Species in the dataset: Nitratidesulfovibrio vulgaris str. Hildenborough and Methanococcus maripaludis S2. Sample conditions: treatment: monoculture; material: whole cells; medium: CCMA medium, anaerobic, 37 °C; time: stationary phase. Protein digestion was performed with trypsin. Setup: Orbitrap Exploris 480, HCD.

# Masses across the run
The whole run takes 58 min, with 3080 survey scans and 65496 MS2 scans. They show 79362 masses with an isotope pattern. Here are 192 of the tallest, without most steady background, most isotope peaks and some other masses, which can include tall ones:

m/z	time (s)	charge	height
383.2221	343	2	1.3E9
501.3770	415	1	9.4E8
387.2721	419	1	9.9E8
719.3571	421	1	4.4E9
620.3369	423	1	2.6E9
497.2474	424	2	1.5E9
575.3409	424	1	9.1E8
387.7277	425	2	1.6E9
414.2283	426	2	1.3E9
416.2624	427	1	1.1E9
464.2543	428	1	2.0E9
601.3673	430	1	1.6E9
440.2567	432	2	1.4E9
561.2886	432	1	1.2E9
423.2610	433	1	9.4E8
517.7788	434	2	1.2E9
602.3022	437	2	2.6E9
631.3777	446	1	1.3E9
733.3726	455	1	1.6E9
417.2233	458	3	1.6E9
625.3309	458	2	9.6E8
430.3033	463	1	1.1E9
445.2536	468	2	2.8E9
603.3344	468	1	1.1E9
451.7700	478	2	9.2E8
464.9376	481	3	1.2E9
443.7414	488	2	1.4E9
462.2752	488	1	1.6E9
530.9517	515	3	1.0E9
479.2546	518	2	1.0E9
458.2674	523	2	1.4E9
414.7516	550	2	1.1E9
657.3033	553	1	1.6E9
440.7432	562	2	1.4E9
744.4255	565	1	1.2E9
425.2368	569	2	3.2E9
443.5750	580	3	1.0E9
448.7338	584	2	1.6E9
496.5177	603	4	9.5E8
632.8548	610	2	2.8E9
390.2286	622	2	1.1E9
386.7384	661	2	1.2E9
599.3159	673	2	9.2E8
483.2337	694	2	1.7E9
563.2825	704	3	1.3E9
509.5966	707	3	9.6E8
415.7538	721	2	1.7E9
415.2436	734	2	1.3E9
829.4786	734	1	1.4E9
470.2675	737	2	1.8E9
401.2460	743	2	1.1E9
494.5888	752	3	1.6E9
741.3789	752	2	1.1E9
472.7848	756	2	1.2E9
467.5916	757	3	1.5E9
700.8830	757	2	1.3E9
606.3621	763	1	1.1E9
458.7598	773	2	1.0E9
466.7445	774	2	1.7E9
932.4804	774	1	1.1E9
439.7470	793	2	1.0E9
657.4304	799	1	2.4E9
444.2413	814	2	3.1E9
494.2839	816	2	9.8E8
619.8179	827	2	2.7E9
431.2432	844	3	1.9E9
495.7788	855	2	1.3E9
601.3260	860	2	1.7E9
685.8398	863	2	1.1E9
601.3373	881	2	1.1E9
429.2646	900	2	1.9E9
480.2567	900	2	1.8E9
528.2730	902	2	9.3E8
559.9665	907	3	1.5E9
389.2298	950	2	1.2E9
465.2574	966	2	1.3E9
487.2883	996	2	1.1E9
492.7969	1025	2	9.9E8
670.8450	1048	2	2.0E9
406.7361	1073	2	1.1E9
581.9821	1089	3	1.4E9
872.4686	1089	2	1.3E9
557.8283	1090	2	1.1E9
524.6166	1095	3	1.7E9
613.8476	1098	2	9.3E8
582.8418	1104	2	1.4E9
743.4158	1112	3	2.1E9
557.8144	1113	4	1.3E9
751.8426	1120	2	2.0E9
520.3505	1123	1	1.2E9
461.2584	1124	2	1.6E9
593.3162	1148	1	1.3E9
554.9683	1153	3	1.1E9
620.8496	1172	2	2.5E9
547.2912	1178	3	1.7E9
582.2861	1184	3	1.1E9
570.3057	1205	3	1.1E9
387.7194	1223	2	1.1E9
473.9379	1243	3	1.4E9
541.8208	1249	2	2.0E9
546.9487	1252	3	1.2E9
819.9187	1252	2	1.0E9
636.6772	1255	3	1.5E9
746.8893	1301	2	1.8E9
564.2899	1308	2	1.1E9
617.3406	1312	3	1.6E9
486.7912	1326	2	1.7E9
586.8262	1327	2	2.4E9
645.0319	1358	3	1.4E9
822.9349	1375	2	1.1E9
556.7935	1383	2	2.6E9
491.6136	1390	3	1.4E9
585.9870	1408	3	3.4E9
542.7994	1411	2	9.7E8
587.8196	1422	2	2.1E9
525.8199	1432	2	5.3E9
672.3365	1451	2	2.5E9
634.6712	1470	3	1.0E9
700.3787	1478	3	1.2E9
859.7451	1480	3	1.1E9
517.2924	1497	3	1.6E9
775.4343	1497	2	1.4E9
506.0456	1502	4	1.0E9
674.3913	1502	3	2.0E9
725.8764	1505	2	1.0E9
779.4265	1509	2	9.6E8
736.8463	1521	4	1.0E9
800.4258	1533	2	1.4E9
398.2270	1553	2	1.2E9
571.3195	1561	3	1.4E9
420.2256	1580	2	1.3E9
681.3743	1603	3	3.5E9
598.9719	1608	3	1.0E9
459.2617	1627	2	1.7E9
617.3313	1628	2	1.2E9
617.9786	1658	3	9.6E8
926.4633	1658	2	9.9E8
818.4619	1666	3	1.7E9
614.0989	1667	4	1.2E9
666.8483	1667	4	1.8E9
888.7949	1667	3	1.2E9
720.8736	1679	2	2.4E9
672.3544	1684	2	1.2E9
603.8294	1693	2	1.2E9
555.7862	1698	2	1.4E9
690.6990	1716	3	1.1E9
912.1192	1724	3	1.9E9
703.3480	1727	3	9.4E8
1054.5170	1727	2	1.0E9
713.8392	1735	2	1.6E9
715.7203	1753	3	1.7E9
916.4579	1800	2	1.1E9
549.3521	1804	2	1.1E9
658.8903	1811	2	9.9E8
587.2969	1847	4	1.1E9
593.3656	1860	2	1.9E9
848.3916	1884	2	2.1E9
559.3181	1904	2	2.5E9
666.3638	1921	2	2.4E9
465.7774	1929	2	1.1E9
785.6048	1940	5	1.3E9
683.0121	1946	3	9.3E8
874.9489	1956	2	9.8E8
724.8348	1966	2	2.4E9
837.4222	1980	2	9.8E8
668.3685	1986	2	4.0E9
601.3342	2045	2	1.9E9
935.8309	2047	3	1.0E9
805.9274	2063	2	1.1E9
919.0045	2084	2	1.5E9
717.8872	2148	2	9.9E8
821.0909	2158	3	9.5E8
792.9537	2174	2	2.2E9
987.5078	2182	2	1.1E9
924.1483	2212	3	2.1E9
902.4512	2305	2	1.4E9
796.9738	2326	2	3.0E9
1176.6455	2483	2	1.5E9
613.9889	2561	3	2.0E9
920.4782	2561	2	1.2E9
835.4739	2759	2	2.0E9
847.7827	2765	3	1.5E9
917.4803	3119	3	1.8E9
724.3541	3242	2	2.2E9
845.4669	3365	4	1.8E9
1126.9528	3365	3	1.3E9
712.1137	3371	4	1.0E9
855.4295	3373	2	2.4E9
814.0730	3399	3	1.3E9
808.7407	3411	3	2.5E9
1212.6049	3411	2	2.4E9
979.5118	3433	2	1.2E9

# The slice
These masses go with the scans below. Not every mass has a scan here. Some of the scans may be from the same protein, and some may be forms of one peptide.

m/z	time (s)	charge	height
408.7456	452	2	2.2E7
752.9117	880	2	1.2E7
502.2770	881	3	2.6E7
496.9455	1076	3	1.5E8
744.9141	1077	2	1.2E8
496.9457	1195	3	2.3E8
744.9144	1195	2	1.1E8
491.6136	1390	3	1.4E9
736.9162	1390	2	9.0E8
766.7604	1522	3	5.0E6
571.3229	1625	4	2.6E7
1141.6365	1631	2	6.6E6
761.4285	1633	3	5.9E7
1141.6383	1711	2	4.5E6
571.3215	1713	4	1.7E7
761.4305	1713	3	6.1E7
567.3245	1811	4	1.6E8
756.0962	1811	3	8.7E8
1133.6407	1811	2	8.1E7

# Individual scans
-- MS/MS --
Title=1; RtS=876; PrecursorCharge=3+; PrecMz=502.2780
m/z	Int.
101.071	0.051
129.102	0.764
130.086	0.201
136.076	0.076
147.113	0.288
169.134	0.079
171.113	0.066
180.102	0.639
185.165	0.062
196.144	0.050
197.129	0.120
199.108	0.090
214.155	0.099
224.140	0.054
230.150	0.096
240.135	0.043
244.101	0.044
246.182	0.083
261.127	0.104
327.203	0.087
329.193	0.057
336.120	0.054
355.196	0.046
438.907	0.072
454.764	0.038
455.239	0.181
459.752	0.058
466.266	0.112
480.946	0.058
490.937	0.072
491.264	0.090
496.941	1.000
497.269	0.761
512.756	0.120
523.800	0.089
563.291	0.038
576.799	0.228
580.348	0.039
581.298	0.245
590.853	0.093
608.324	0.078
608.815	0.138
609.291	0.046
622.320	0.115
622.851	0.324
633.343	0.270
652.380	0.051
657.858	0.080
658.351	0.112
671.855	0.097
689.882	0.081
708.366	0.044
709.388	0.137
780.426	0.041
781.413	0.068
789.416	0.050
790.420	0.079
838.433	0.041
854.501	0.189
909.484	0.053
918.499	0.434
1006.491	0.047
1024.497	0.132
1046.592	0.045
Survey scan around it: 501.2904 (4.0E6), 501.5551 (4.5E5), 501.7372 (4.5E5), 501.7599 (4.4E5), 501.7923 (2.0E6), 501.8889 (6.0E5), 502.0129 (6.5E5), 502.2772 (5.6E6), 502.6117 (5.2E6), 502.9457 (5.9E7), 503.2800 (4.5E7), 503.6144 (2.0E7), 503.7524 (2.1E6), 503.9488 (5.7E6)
Leading candidate: LM[Oxidation]PTKPLVM[Oxidation]ESVK
Certainty: almost certain
Protein: Elongation factor 1-alpha (tuf, Q6LXI1)
Ions assigned:
mz,ion
147.11,y1
246.18,y2
609.29,y5
708.37,y6
918.50,y8
459.75,y8(2+)
1046.59,y9
523.80,y9(2+)
622.85,y11(2+)
261.13,b2
129.10,y1-H2O
130.09,y1-NH3
854.50,y8-CH4SO
590.85,y11-CH4SO(2+)
197.13,b2-CH4SO
480.95,precursor-CH4SO(3+)
Further peaks fit a co-eluting peptide: QLLKDAEKDGYVK/3 at m/z 502.95, with y4 466.27, y5 581.30, y6 709.39, y7 838.43, y9 1024.50

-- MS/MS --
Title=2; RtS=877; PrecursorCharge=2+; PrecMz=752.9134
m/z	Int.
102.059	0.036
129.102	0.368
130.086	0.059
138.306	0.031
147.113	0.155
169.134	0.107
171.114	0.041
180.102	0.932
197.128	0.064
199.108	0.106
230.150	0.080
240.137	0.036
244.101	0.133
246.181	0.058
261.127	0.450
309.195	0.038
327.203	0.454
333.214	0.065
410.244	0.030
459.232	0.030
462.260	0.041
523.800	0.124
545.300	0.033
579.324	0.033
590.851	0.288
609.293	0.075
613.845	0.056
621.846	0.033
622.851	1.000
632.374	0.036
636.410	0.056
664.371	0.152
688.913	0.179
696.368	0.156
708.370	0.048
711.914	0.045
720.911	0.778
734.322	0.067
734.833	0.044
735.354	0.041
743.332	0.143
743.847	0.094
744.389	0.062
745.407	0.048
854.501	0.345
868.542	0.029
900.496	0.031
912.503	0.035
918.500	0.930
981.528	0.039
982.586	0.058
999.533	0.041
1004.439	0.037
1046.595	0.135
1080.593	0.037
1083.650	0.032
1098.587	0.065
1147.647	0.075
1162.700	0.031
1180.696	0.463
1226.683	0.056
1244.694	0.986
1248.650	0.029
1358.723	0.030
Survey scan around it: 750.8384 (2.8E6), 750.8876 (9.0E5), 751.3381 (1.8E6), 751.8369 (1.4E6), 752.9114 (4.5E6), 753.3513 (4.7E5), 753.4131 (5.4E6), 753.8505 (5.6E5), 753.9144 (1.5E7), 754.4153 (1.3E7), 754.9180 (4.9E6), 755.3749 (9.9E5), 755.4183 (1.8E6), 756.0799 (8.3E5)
The same neutral mass as scan 1, at another charge and at about the same time. Recurring here: that scan's b2, y1, y2, y5, y8, y9, y9(2+) and y11(2+).
Leading candidate: LM[Oxidation]PTKPLVM[Oxidation]ESVK
Certainty: almost certain
Protein: Elongation factor 1-alpha (tuf, Q6LXI1)
Ions assigned:
mz,ion
147.11,y1
246.18,y2
333.21,y3
462.26,y4
609.29,y5
918.50,y8
1046.60,y9
523.80,y9(2+)
1147.65,y10
1244.69,y11
622.85,y11(2+)
696.37,y12(2+)
261.13,b2
459.23,b4
129.10,y1-H2O
130.09,y1-NH3
854.50,y8-CH4SO
900.50,y8-H2O
1083.65,y10-CH4SO
1180.70,y11-CH4SO
1226.68,y11-H2O
590.85,y11-CH4SO(2+)
613.85,y11-H2O(2+)
664.37,y12-CH4SO(2+)
197.13,b2-CH4SO
720.91,precursor-CH4SO(2+)
171.11,int(PT-CO)
199.11,int(PT)
230.15,int(TK)
309.20,int(PTK-H2O)
327.20,int(PTK)
636.41,int(PTKPLV)

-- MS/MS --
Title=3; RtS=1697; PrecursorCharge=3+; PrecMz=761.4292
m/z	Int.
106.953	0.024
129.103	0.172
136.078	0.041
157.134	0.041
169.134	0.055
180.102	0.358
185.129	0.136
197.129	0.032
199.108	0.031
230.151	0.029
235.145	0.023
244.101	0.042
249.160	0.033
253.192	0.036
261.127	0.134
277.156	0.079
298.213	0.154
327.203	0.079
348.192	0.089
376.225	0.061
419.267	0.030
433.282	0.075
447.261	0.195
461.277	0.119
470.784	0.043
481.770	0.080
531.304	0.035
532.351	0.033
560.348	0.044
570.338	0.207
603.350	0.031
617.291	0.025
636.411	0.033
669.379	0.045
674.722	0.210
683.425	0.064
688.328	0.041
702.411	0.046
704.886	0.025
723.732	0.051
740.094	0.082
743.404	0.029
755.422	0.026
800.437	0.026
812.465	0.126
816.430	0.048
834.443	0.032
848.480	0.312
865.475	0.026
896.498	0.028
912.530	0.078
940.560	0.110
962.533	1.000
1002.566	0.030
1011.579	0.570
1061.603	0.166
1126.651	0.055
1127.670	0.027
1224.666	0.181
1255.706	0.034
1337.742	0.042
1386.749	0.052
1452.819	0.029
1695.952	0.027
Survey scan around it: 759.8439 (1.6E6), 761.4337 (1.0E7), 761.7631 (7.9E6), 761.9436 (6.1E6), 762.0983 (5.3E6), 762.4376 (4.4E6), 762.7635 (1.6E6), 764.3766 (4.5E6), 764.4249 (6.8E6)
Relative to scan 2, this peptide measures about 777.45 Da heavier. Shared peaks include scan 2's b2. Shifted by that mass, divided by the ion's charge: scan 2's y5 to 1386.75 (y12 here), y8 to 1695.95 (y15 here), y9(2+) to 912.53 (y16(2+) here), y11(2+) to 1011.58 (y18(2+) here).
Leading candidate: LM[Oxidation]PTKPLVMESVKEIPQLGR
Certainty: almost certain
Protein: Elongation factor 1-alpha (tuf, Q6LXI1)
Ions assigned:
mz,ion
570.34,y5
683.43,y6
812.47,y7
940.56,y8
470.78,y8(2+)
1255.71,y11
1386.75,y12
743.40,y13(2+)
1695.95,y15
848.48,y15(2+)
912.53,y16(2+)
1011.58,y18(2+)
674.72,y18(3+)
723.73,y19(3+)
261.13,b2
800.44,b14(2+)
277.16,y5-NH3(2+)
1002.57,y18-H2O(2+)
197.13,b2-CH4SO
896.50,b16-H2O(2+)
740.09,precursor-CH4SO(3+)
755.42,precursor-H2O(3+)
327.20,int(PTK)
636.41,int(PTKPLV)
Further peaks fit a co-eluting peptide: IAIYVPYVEQAKK/2 at m/z 761.43, with b2 185.13, b3 298.21, b4 461.28, b5 560.35, y5 603.35, y8 962.53, y9 1061.60, y10 1224.67, y11 1337.74

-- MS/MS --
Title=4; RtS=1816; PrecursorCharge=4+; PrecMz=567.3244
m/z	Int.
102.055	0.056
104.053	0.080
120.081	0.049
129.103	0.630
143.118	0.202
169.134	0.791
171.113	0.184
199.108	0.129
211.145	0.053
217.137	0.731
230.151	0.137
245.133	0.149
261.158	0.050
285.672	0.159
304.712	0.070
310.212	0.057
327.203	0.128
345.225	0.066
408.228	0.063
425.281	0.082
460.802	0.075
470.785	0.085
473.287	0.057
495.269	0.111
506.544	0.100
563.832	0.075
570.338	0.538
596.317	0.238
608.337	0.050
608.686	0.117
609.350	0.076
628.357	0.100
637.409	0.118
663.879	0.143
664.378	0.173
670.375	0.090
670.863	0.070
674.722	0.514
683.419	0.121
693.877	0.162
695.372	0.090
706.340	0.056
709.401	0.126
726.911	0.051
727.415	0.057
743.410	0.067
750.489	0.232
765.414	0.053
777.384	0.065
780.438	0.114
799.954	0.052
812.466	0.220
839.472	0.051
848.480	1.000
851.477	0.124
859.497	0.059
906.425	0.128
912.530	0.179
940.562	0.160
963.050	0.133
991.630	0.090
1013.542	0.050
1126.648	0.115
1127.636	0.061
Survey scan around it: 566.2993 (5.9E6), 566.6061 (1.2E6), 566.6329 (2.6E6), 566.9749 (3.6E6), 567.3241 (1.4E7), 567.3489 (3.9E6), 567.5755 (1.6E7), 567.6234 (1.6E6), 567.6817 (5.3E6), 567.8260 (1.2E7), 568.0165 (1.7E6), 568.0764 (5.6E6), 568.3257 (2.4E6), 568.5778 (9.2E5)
Compared with scan 3, this peptide measures about 16.00 Da lighter. Shared peaks include that scan's y6, y7, y8, y8(2+), y13(2+), y15(2+), y16(2+) and y18(3+). Shifted by that mass: that scan's b2 to 245.13.
Leading candidate: LMPTKPLVMESVKEIPQLGR
Certainty: almost certain
Protein: Elongation factor 1-alpha (tuf, Q6LXI1)
Ions assigned:
mz,ion
345.23,y3
473.29,y4
570.34,y5
285.67,y5(2+)
683.42,y6
812.47,y7
940.56,y8
470.79,y8(2+)
563.83,y10(2+)
628.36,y11(2+)
693.88,y12(2+)
743.41,y13(2+)
799.95,y14(2+)
848.48,y15(2+)
912.53,y16(2+)
608.69,y16(3+)
963.05,y17(2+)
674.72,y18(3+)
245.13,b2
839.47,y15-H2O(2+)
217.14,a2
143.12,int(LG-CO)
171.11,int(LG)
199.11,int(PT)
211.15,int(PL)
230.15,int(TK)
310.21,int(PLV)
327.20,int(PTK)
102.06,Imm-E
104.05,Imm-M
Further peaks fit a co-eluting peptide: KLNAPLIVAAITGGHPK/3 at m/z 567.35, with y5 495.27, y6 596.32, b6 637.41, y7 709.40, b7 750.49, y8 780.44, y9 851.48, b10 991.63

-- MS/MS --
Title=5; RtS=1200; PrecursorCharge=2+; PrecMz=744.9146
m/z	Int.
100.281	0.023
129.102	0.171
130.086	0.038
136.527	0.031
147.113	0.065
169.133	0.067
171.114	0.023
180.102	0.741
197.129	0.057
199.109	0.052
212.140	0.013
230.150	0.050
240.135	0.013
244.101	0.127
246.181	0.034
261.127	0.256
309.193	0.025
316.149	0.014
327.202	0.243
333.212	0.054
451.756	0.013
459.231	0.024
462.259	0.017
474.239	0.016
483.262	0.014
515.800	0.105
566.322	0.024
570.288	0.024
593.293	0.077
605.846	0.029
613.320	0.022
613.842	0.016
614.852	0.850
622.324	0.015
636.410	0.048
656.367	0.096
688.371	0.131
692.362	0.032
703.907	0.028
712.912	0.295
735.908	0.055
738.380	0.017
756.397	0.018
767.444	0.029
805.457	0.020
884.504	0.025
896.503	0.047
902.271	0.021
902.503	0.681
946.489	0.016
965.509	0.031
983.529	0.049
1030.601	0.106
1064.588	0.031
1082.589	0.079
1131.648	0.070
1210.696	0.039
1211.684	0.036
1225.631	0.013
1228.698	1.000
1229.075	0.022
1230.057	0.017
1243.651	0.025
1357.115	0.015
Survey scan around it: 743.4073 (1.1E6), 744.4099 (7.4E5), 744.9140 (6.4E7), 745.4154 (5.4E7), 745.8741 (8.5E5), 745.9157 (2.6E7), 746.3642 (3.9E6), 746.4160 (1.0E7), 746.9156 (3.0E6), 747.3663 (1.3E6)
Compared with scan 1, this peptide measures about 16.00 Da lighter. The peaks in common include scan 1's b2, y1 and y2. Moved by the same mass, divided by the ion's charge: that scan's y5 to 593.29, y6 to 692.36, y8 to 902.50, y8(2+) to 451.76, y9 to 1030.60.
Leading candidate: LM[Oxidation]PTKPLVMESVK
Certainty: almost certain
Protein: Elongation factor 1-alpha (tuf, Q6LXI1)
Ions assigned:
mz,ion
147.11,y1
246.18,y2
333.21,y3
462.26,y4
593.29,y5
692.36,y6
805.46,y7
902.50,y8
451.76,y8(2+)
1030.60,y9
515.80,y9(2+)
1131.65,y10
566.32,y10(2+)
1228.70,y11
614.85,y11(2+)
688.37,y12(2+)
261.13,b2
459.23,b4
1243.65,b11
622.32,b11(2+)
129.10,y1-H2O
130.09,y1-NH3
884.50,y8-H2O
1210.70,y11-H2O
1211.68,y11-NH3
605.85,y11-H2O(2+)
656.37,y12-CH4SO(2+)
197.13,b2-CH4SO
570.29,b5-NH3
1225.63,b11-H2O
613.32,b11-H2O(2+)
712.91,precursor-CH4SO(2+)
735.91,precursor-H2O(2+)
171.11,int(PT-CO)
199.11,int(PT)
212.14,int(TK-H2O)
230.15,int(TK)
309.19,int(PTK-H2O)
316.15,int(ESV)
327.20,int(PTK)
474.24,int(M[Oxidation]PTK)
636.41,int(PTKPLV)

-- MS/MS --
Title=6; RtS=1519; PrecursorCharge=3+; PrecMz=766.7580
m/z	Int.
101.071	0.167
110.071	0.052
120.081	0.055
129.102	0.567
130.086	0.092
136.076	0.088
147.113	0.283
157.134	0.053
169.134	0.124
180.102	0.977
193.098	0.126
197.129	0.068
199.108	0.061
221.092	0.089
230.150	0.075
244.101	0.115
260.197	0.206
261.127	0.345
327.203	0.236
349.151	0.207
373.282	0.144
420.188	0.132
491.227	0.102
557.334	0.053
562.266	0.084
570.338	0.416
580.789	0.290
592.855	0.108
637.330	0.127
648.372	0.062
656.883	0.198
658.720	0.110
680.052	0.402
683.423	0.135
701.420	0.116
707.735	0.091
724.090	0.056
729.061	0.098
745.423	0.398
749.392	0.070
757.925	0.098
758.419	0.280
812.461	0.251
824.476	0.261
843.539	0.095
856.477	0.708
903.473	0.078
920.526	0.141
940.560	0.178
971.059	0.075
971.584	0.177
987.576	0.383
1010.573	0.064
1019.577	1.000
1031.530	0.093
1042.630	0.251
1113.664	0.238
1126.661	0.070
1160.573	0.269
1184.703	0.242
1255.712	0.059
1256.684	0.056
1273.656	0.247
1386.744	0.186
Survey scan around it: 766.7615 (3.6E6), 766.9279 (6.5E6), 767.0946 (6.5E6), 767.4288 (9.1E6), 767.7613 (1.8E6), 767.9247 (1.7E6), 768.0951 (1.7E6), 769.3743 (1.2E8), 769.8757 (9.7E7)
Against scan 3, the neutral mass is about 15.99 Da heavier. Recurring here: that scan's b2, y5, y6, y7, y8 and y11. Moved by the same mass, divided by the ion's charge: scan 3's y15(2+) to 856.48, y16(2+) to 920.53, y18(2+) to 1019.58, y18(3+) to 680.05, y19(3+) to 729.06.
Leading candidate: LM[Oxidation]PTKPLVM[Oxidation]ESVKEIPQLGR
Certainty: almost certain
Protein: Elongation factor 1-alpha (tuf, Q6LXI1)
Ions assigned:
mz,ion
570.34,y5
683.42,y6
812.46,y7
940.56,y8
1126.66,y10
1255.71,y11
856.48,y15(2+)
920.53,y16(2+)
1019.58,y18(2+)
680.05,y18(3+)
729.06,y19(3+)
261.13,b2
824.48,y15-CH4SO(2+)
987.58,y18-CH4SO(2+)
1010.57,y18-H2O(2+)
197.13,b2-CH4SO
745.42,precursor-CH4SO(3+)
327.20,int(PTK)
101.07,Imm-Q

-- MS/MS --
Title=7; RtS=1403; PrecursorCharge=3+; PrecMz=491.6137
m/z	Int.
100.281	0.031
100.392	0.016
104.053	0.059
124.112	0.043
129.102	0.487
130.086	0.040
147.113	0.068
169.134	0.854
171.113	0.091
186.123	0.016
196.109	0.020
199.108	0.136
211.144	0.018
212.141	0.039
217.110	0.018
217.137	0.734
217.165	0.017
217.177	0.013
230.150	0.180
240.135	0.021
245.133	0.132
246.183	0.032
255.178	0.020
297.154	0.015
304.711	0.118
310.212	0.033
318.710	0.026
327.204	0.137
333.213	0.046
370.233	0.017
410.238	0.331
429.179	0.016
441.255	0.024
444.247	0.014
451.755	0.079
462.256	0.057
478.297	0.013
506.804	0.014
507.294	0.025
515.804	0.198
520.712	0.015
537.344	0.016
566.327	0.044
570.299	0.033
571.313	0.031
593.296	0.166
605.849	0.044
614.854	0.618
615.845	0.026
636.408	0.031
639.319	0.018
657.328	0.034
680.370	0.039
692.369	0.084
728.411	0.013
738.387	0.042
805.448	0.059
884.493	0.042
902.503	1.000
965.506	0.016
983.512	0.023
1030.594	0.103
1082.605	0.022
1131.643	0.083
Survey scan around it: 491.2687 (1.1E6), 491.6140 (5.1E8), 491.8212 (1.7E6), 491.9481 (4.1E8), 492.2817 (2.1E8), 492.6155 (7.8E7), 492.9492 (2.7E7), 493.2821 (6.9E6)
Relative to scan 5, this peptide measures about 16.00 Da lighter. Recurring here: that scan's y7, y8, y8(2+), y9, y9(2+), y10, y10(2+) and y11(2+). Moved by the same mass, divided by the ion's charge: that scan's b2 to 245.13, y12(2+) to 680.37.
Leading candidate: LMPTKPLVMESVK
Certainty: almost certain
Protein: Elongation factor 1-alpha (tuf, Q6LXI1)
Ions assigned:
mz,ion
147.11,y1
246.18,y2
333.21,y3
462.26,y4
593.30,y5
297.15,y5(2+)
692.37,y6
805.45,y7
902.50,y8
451.76,y8(2+)
1030.59,y9
515.80,y9(2+)
1131.64,y10
566.33,y10(2+)
614.85,y11(2+)
410.24,y11(3+)
680.37,y12(2+)
245.13,b2
129.10,y1-H2O
130.09,y1-NH3
444.25,y4-H2O
884.49,y8-H2O
506.80,y9-H2O(2+)
507.29,y9-NH3(2+)
605.85,y11-H2O(2+)
217.14,a2
171.11,int(PT-CO)
199.11,int(PT)
211.14,int(PL)
212.14,int(TK-H2O)
230.15,int(TK)
310.21,int(PLV)
327.20,int(PTK)
441.26,int(PLVM)
570.30,int(PLVME)
636.41,int(PTKPLV)
657.33,int(PLVMES)
104.05,Imm-M

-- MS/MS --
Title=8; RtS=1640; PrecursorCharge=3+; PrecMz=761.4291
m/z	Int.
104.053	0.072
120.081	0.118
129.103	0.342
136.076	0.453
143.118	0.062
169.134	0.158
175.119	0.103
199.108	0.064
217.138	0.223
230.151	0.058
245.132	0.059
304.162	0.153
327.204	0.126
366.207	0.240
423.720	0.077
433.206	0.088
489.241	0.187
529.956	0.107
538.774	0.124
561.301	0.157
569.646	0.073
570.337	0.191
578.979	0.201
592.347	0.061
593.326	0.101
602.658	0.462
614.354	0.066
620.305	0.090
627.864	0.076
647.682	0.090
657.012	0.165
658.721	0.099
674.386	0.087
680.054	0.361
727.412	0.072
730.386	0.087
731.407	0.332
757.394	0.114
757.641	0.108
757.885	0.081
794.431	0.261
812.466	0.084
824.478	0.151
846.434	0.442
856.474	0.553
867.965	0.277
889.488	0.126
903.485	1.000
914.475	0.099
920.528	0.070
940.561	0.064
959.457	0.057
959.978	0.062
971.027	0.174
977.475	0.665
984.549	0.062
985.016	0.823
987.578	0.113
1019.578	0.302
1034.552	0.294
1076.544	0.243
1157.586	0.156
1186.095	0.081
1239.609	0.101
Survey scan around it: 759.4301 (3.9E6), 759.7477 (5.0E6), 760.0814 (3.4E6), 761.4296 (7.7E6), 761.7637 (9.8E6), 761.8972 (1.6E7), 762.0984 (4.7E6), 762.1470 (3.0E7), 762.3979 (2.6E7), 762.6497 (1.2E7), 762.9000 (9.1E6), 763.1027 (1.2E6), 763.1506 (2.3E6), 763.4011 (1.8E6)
The same precursor as scan 3. A modification may sit on another residue here, which would move the fragments between the two sites. Recurring here: that scan's y5, y7 and y8.
Leading candidate: LMPTKPLVM[Oxidation]ESVKEIPQLGR
Certainty: highly likely
Protein: Elongation factor 1-alpha (tuf, Q6LXI1)
Ions assigned:
mz,ion
175.12,y1
570.34,y5
812.47,y7
940.56,y8
856.47,y15(2+)
920.53,y16(2+)
1019.58,y18(2+)
680.05,y18(3+)
245.13,b2
824.48,y15-CH4SO(2+)
987.58,y18-CH4SO(2+)
217.14,a2
104.05,Imm-M

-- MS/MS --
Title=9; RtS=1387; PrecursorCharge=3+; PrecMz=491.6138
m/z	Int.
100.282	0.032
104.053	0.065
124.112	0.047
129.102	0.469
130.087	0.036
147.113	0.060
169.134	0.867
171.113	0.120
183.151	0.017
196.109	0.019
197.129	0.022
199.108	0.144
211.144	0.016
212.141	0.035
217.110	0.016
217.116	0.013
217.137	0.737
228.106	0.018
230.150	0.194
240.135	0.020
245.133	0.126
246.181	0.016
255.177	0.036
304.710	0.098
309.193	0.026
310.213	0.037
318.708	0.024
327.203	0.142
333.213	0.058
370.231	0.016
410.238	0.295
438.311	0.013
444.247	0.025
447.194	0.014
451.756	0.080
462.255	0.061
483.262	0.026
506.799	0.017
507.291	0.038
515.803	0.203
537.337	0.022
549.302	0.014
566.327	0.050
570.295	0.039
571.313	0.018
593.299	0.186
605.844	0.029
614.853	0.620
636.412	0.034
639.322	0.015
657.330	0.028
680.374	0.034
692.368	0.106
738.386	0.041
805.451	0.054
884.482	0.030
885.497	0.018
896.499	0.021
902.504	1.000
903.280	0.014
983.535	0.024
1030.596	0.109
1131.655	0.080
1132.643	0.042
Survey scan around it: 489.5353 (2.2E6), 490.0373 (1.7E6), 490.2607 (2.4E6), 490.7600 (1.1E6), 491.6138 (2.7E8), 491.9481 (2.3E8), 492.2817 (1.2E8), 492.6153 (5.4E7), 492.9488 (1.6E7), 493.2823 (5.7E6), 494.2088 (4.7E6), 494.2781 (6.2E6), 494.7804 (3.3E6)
The same precursor as scan 7 and at about the same time. Recurring here: that scan's y8(2+), y9, y9(2+), y10, y10(2+), y11(2+), y11(3+) and y12(2+).
Leading candidate: LMPTKPLVMESVK
Certainty: almost certain
Protein: Elongation factor 1-alpha (tuf, Q6LXI1)
Ions assigned:
mz,ion
147.11,y1
246.18,y2
333.21,y3
462.26,y4
593.30,y5
692.37,y6
805.45,y7
902.50,y8
451.76,y8(2+)
1030.60,y9
515.80,y9(2+)
1131.66,y10
566.33,y10(2+)
614.85,y11(2+)
410.24,y11(3+)
680.37,y12(2+)
245.13,b2
129.10,y1-H2O
130.09,y1-NH3
444.25,y4-H2O
506.80,y9-H2O(2+)
507.29,y9-NH3(2+)
605.84,y11-H2O(2+)
217.14,a2
171.11,int(PT-CO)
183.15,int(PL-CO)
199.11,int(PT)
211.14,int(PL)
212.14,int(TK-H2O)
230.15,int(TK)
309.19,int(PTK-H2O)
310.21,int(PLV)
327.20,int(PTK)
438.31,int(KPLV)
447.19,int(VMES)
537.34,int(PTKPL)
570.30,int(PLVME)
636.41,int(PTKPLV)
657.33,int(PLVMES)
104.05,Imm-M

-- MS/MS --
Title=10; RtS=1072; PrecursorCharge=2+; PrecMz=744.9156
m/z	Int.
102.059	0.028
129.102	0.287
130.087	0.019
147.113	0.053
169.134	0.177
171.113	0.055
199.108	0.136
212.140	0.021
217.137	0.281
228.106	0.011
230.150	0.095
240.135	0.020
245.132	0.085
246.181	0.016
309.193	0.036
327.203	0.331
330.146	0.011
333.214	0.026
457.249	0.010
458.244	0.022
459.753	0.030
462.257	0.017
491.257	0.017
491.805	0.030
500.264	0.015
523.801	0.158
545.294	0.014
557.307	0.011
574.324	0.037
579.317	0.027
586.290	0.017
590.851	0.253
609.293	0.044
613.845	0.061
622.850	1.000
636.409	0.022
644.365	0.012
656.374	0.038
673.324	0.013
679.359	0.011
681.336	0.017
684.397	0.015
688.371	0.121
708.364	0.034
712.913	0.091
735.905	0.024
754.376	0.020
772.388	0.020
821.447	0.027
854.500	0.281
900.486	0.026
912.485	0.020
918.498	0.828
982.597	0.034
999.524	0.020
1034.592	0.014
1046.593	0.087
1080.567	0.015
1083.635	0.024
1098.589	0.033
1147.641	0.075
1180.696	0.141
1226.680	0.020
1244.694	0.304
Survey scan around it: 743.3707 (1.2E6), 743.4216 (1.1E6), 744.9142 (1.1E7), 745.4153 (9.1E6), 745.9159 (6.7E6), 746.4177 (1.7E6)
The same precursor as scan 5, but 2 min earlier. A modification may sit on another residue here, which would move the fragments between the two sites. Recurring here: scan 5's y1, y2, y3, y4 and y12(2+).
Leading candidate: LMPTKPLVM[Oxidation]ESVK
Certainty: almost certain
Protein: Elongation factor 1-alpha (tuf, Q6LXI1)
Ions assigned:
mz,ion
147.11,y1
246.18,y2
333.21,y3
462.26,y4
609.29,y5
708.36,y6
821.45,y7
918.50,y8
459.75,y8(2+)
1046.59,y9
523.80,y9(2+)
1147.64,y10
574.32,y10(2+)
1244.69,y11
622.85,y11(2+)
688.37,y12(2+)
245.13,b2
129.10,y1-H2O
130.09,y1-NH3
545.29,y5-CH4SO
644.37,y6-CH4SO
854.50,y8-CH4SO
900.49,y8-H2O
982.60,y9-CH4SO
491.81,y9-CH4SO(2+)
1180.70,y11-CH4SO
1226.68,y11-H2O
590.85,y11-CH4SO(2+)
613.85,y11-H2O(2+)
656.37,y12-CH4SO(2+)
217.14,a2
712.91,precursor-CH4SO(2+)
735.91,precursor-H2O(2+)
171.11,int(PT-CO)
199.11,int(PT)
212.14,int(TK-H2O)
230.15,int(TK)
309.19,int(PTK-H2O)
327.20,int(PTK)
330.15,int(MPT)
457.25,int(PLVM[Oxidation])
458.24,int(MPTK)
586.29,int(PLVM[Oxidation]E)
636.41,int(PTKPLV)
673.32,int(PLVM[Oxidation]ES)

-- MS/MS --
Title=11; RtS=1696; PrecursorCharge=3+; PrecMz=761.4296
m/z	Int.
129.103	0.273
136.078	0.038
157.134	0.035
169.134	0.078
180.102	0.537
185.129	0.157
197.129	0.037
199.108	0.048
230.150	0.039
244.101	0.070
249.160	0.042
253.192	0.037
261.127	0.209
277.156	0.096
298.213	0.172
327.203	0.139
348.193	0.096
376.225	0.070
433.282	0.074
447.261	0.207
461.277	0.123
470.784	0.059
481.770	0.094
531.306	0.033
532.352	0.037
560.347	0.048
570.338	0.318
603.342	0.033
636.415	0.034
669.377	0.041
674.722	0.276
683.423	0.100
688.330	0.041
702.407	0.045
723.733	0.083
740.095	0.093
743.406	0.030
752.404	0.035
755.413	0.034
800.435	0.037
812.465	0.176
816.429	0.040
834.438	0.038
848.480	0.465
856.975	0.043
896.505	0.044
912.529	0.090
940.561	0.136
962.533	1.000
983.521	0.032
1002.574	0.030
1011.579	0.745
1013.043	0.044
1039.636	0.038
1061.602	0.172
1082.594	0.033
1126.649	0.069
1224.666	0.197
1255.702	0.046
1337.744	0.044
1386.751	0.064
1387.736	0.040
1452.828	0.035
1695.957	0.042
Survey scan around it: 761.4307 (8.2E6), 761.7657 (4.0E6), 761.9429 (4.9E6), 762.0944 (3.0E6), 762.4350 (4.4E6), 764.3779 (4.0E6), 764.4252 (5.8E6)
The same precursor as scan 3 and at about the same time. The peaks in common include scan 3's y12, y13(2+), y15, y15(2+), y16(2+), y18(2+), y18(3+) and y19(3+).
Leading candidate: LM[Oxidation]PTKPLVMESVKEIPQLGR
Certainty: almost certain
Protein: Elongation factor 1-alpha (tuf, Q6LXI1)
Ions assigned:
mz,ion
570.34,y5
683.42,y6
812.47,y7
940.56,y8
470.78,y8(2+)
1039.64,y9
1255.70,y11
1386.75,y12
743.41,y13(2+)
1695.96,y15
848.48,y15(2+)
912.53,y16(2+)
1011.58,y18(2+)
674.72,y18(3+)
723.73,y19(3+)
261.13,b2
800.44,b14(2+)
856.98,b15(2+)
277.16,y5-NH3(2+)
1002.57,y18-H2O(2+)
197.13,b2-CH4SO
896.51,b16-H2O(2+)
740.10,precursor-CH4SO(3+)
327.20,int(PTK)
636.42,int(PTKPLV)
Further peaks fit a co-eluting peptide: IAIYVPYVEQAKK/2 at m/z 761.43, with b2 185.13, b3 298.21, b4 461.28, b5 560.35, y8 962.53, y9 1061.60, y10 1224.67, y11 1337.74

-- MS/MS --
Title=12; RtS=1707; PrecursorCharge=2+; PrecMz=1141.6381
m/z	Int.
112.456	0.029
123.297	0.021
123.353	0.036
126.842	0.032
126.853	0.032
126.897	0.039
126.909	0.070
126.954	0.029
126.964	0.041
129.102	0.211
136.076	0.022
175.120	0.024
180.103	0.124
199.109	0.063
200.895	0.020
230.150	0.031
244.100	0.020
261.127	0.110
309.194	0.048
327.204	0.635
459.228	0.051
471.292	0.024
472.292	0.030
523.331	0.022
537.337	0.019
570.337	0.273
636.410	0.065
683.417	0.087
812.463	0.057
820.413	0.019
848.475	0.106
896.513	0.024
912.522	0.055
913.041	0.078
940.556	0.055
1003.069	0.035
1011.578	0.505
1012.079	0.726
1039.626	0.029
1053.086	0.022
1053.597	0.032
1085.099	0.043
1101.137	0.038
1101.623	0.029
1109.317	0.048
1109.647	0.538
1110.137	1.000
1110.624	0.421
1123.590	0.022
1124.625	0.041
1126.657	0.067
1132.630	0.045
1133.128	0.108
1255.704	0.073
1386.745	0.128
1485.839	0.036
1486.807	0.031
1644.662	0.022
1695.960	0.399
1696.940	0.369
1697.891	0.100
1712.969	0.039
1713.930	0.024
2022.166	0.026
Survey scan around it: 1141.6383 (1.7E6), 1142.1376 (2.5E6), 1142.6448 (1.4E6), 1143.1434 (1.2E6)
The same neutral mass as scan 8, in a different charge state. A modification may sit on another residue here, which would move the fragments between the two sites. Shared peaks include that scan's y1, y5, y7 and y8.
Leading candidate: LM[Oxidation]PTKPLVMESVKEIPQLGR
Certainty: almost certain
Protein: Elongation factor 1-alpha (tuf, Q6LXI1)
Ions assigned:
mz,ion
175.12,y1
570.34,y5
683.42,y6
812.46,y7
940.56,y8
1039.63,y9
1126.66,y10
1255.70,y11
1386.75,y12
1695.96,y15
848.48,y15(2+)
912.52,y16(2+)
2022.17,y18
1011.58,y18(2+)
1085.10,y19(2+)
261.13,b2
459.23,b4
1109.65,y10-NH3
1003.07,y18-NH3(2+)
1132.63,precursor-H2O(2+)
1133.13,precursor-NH3(2+)
309.19,int(PTK-H2O)
327.20,int(PTK)
537.34,int(PTKPL)
636.41,int(PTKPLV)
1012.08,y18(2+) 13C

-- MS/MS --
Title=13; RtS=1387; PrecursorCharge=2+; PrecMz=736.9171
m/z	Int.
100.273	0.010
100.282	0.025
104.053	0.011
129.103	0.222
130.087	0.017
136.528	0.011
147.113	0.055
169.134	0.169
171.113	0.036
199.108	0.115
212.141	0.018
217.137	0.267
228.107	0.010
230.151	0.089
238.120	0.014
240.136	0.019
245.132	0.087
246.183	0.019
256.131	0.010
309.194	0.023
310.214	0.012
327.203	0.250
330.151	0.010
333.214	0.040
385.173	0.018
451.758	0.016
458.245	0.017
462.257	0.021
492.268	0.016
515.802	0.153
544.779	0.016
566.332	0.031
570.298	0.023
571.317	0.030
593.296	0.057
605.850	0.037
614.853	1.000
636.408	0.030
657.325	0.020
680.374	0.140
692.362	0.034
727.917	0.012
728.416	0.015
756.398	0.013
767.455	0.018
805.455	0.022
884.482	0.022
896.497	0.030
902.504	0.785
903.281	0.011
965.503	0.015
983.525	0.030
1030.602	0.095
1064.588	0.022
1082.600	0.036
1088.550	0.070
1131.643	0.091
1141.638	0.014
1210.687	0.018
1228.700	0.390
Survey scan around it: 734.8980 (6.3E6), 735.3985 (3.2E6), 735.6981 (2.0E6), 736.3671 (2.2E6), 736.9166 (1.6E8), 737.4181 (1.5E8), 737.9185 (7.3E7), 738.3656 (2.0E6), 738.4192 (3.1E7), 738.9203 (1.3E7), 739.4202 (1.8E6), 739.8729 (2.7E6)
The same neutral mass as scan 9, at another charge and at about the same time. Recurring here: scan 9's y8, y8(2+), y9, y9(2+), y10, y10(2+), y11(2+) and y12(2+).
Leading candidate: LMPTKPLVMESVK
Certainty: almost certain
Protein: Elongation factor 1-alpha (tuf, Q6LXI1)
Ions assigned:
mz,ion
147.11,y1
246.18,y2
333.21,y3
462.26,y4
593.30,y5
692.36,y6
805.46,y7
902.50,y8
451.76,y8(2+)
1030.60,y9
515.80,y9(2+)
1131.64,y10
566.33,y10(2+)
1228.70,y11
614.85,y11(2+)
680.37,y12(2+)
245.13,b2
129.10,y1-H2O
130.09,y1-NH3
1210.69,y11-H2O
605.85,y11-H2O(2+)
217.14,a2
727.92,precursor-H2O(2+)
171.11,int(PT-CO)
199.11,int(PT)
212.14,int(TK-H2O)
230.15,int(TK)
309.19,int(PTK-H2O)
310.21,int(PLV)
327.20,int(PTK)
330.15,int(MPT)
458.25,int(MPTK)
570.30,int(PLVME)
636.41,int(PTKPLV)
657.33,int(PLVMES)
104.05,Imm-M
728.42,precursor-H2O(2+) 13C

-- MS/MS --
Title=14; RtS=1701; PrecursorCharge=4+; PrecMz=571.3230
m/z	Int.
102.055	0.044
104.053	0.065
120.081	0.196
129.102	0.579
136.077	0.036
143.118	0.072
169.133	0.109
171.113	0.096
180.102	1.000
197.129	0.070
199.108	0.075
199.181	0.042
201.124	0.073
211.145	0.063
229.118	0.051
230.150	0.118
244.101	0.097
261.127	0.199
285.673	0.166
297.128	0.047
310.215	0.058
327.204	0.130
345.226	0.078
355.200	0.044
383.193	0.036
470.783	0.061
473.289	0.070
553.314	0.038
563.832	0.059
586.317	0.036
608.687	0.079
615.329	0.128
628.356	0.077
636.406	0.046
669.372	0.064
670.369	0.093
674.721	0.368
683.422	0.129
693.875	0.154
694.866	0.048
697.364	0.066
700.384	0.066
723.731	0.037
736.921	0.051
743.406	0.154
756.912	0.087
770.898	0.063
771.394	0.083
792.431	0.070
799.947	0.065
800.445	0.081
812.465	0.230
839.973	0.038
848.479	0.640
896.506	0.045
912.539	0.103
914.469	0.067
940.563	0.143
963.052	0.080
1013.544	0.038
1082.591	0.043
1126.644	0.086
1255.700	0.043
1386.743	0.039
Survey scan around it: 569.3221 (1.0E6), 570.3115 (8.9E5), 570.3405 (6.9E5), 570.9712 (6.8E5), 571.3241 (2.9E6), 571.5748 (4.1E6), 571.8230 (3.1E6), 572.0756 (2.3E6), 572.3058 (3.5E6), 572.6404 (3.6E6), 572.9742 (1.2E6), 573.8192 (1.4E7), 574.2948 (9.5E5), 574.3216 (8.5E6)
Same neutral mass as scan 12, at another charge and at about the same time. The peaks in common include scan 12's b2, y6, y7, y8, y11, y12 and y15(2+).
Leading candidate: LM[Oxidation]PTKPLVMESVKEIPQLGR
Certainty: almost certain
Protein: Elongation factor 1-alpha (tuf, Q6LXI1)
Ions assigned:
mz,ion
345.23,y3
473.29,y4
285.67,y5(2+)
683.42,y6
812.47,y7
940.56,y8
470.78,y8(2+)
563.83,y10(2+)
1255.70,y11
628.36,y11(2+)
1386.74,y12
693.88,y12(2+)
743.41,y13(2+)
799.95,y14(2+)
848.48,y15(2+)
608.69,y16(3+)
963.05,y17(2+)
674.72,y18(3+)
723.73,y19(3+)
261.13,b2
553.31,y5-NH3
839.97,y15-NH3(2+)
197.13,b2-CH4SO
143.12,int(LG-CO)
171.11,int(LG)
199.11,int(PT)
211.15,int(PL)
230.15,int(TK)
310.22,int(PLV)
327.20,int(PTK)
636.41,int(PTKPLV)
102.06,Imm-E
104.05,Imm-M
800.45,y14(2+) 13C

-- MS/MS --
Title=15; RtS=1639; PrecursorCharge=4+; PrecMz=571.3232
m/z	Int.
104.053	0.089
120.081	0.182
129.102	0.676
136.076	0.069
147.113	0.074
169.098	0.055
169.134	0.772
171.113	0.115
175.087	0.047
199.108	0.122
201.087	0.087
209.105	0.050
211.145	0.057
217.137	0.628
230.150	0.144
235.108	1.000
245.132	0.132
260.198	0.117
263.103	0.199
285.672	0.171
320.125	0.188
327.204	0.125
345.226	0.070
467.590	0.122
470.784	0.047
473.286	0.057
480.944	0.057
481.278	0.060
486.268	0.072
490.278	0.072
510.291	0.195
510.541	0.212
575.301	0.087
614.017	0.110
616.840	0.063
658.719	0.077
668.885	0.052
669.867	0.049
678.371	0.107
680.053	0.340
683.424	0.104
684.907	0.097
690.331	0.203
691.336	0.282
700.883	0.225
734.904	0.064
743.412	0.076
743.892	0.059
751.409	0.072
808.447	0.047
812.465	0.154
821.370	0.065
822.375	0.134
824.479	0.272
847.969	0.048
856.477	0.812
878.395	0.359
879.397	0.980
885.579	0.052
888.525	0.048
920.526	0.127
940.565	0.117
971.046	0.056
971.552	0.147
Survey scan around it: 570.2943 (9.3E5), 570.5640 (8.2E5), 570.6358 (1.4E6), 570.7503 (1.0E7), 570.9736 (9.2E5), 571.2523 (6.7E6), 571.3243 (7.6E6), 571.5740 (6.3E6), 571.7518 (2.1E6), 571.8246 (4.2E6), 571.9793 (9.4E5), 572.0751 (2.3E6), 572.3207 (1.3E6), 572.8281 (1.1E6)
The same precursor as scan 14. A modification may sit on another residue here, which would move the fragments between the two sites. Recurring here: scan 14's y3, y4, y5(2+), y6, y7, y8 and y8(2+).
Leading candidate: LMPTKPLVM[Oxidation]ESVKEIPQLGR
Certainty: almost certain
Protein: Elongation factor 1-alpha (tuf, Q6LXI1)
Ions assigned:
mz,ion
345.23,y3
473.29,y4
285.67,y5(2+)
683.42,y6
812.47,y7
940.57,y8
470.78,y8(2+)
751.41,y13(2+)
856.48,y15(2+)
920.53,y16(2+)
614.02,y16(3+)
971.05,y17(2+)
680.05,y18(3+)
510.29,y18(4+)
245.13,b2
824.48,y15-CH4SO(2+)
888.53,y16-CH4SO(2+)
847.97,b15-H2O(2+)
217.14,a2
327.20,int(PTK)
104.05,Imm-M
510.54,y18(4+) 13C
Further peaks fit a co-eluting peptide: DFGMDAEDLK/2 at m/z 570.75, with y1 147.11, y2 260.20, b2 263.10, b3 320.13, y6 690.33, y7 821.37, y8 878.40

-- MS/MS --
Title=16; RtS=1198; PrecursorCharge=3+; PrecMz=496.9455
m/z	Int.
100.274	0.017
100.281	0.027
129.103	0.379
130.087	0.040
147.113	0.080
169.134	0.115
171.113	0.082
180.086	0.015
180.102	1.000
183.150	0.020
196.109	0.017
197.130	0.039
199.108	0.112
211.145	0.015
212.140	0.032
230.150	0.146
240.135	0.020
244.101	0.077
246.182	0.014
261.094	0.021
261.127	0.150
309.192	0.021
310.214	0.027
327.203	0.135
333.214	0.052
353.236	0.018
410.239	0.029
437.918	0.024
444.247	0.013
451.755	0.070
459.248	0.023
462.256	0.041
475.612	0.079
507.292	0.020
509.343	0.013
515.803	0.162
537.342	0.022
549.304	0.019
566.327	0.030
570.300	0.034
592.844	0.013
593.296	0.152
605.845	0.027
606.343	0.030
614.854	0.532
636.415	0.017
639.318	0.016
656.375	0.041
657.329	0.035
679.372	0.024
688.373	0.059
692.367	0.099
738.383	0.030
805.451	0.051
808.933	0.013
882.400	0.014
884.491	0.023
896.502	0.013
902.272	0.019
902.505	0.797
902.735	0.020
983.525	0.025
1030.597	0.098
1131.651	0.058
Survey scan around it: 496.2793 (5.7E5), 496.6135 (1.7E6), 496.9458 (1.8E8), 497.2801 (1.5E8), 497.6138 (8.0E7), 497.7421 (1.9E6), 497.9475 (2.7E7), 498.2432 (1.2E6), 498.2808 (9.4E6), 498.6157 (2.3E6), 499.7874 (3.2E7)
The same neutral mass as scan 5, at another charge and at about the same time. Shared peaks include that scan's y8, y8(2+), y9, y9(2+), y10, y10(2+), y11(2+) and y12(2+).
Leading candidate: LM[Oxidation]PTKPLVMESVK
Certainty: almost certain
Protein: Elongation factor 1-alpha (tuf, Q6LXI1)
Ions assigned:
mz,ion
147.11,y1
246.18,y2
333.21,y3
462.26,y4
593.30,y5
692.37,y6
805.45,y7
902.51,y8
451.76,y8(2+)
1030.60,y9
515.80,y9(2+)
1131.65,y10
566.33,y10(2+)
614.85,y11(2+)
410.24,y11(3+)
688.37,y12(2+)
459.25,y12(3+)
261.13,b2
129.10,y1-H2O
130.09,y1-NH3
444.25,y4-H2O
884.49,y8-H2O
507.29,y9-NH3(2+)
605.85,y11-H2O(2+)
606.34,y11-NH3(2+)
656.38,y12-CH4SO(2+)
679.37,y12-H2O(2+)
197.13,b2-CH4SO
570.30,b5-NH3
475.61,precursor-CH4SO(3+)
171.11,int(PT-CO)
183.15,int(PL-CO)
199.11,int(PT)
211.15,int(PL)
212.14,int(TK-H2O)
230.15,int(TK)
309.19,int(PTK-H2O)
310.21,int(PLV)
327.20,int(PTK)
537.34,int(PTKPL)
657.33,int(PLVMES)

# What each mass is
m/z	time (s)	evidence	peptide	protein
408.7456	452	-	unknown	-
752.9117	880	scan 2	LM[Oxidation]PTKPLVM[Oxidation]ESVK	tuf
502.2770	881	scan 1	LM[Oxidation]PTKPLVM[Oxidation]ESVK	tuf
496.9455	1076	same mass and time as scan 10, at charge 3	LMPTKPLVM[Oxidation]ESVK	tuf
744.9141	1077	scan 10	LMPTKPLVM[Oxidation]ESVK	tuf
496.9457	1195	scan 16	LM[Oxidation]PTKPLVMESVK	tuf
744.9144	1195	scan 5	LM[Oxidation]PTKPLVMESVK	tuf
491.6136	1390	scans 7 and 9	LMPTKPLVMESVK	tuf
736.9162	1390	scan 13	LMPTKPLVMESVK	tuf
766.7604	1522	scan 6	LM[Oxidation]PTKPLVM[Oxidation]ESVKEIPQLGR	tuf
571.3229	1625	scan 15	LMPTKPLVM[Oxidation]ESVKEIPQLGR	tuf
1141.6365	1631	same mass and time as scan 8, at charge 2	LMPTKPLVM[Oxidation]ESVKEIPQLGR	tuf
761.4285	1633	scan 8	LMPTKPLVM[Oxidation]ESVKEIPQLGR	tuf
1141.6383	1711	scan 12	LM[Oxidation]PTKPLVMESVKEIPQLGR	tuf
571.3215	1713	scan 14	LM[Oxidation]PTKPLVMESVKEIPQLGR	tuf
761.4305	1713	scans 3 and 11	LM[Oxidation]PTKPLVMESVKEIPQLGR	tuf
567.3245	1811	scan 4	LMPTKPLVMESVKEIPQLGR	tuf
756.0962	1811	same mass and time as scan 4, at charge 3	LMPTKPLVMESVKEIPQLGR	tuf
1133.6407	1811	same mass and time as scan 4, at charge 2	LMPTKPLVMESVKEIPQLGR	tuf

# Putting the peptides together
- Scans 1, 2, 3, 4, 5, 6, 7, 8, 9, 10, 11, 12, 13, 14, 15 and 16: 2 peptides of Elongation factor 1-alpha (tuf, Q6LXI1). These scans cover residues 386-405 of its 428 residues.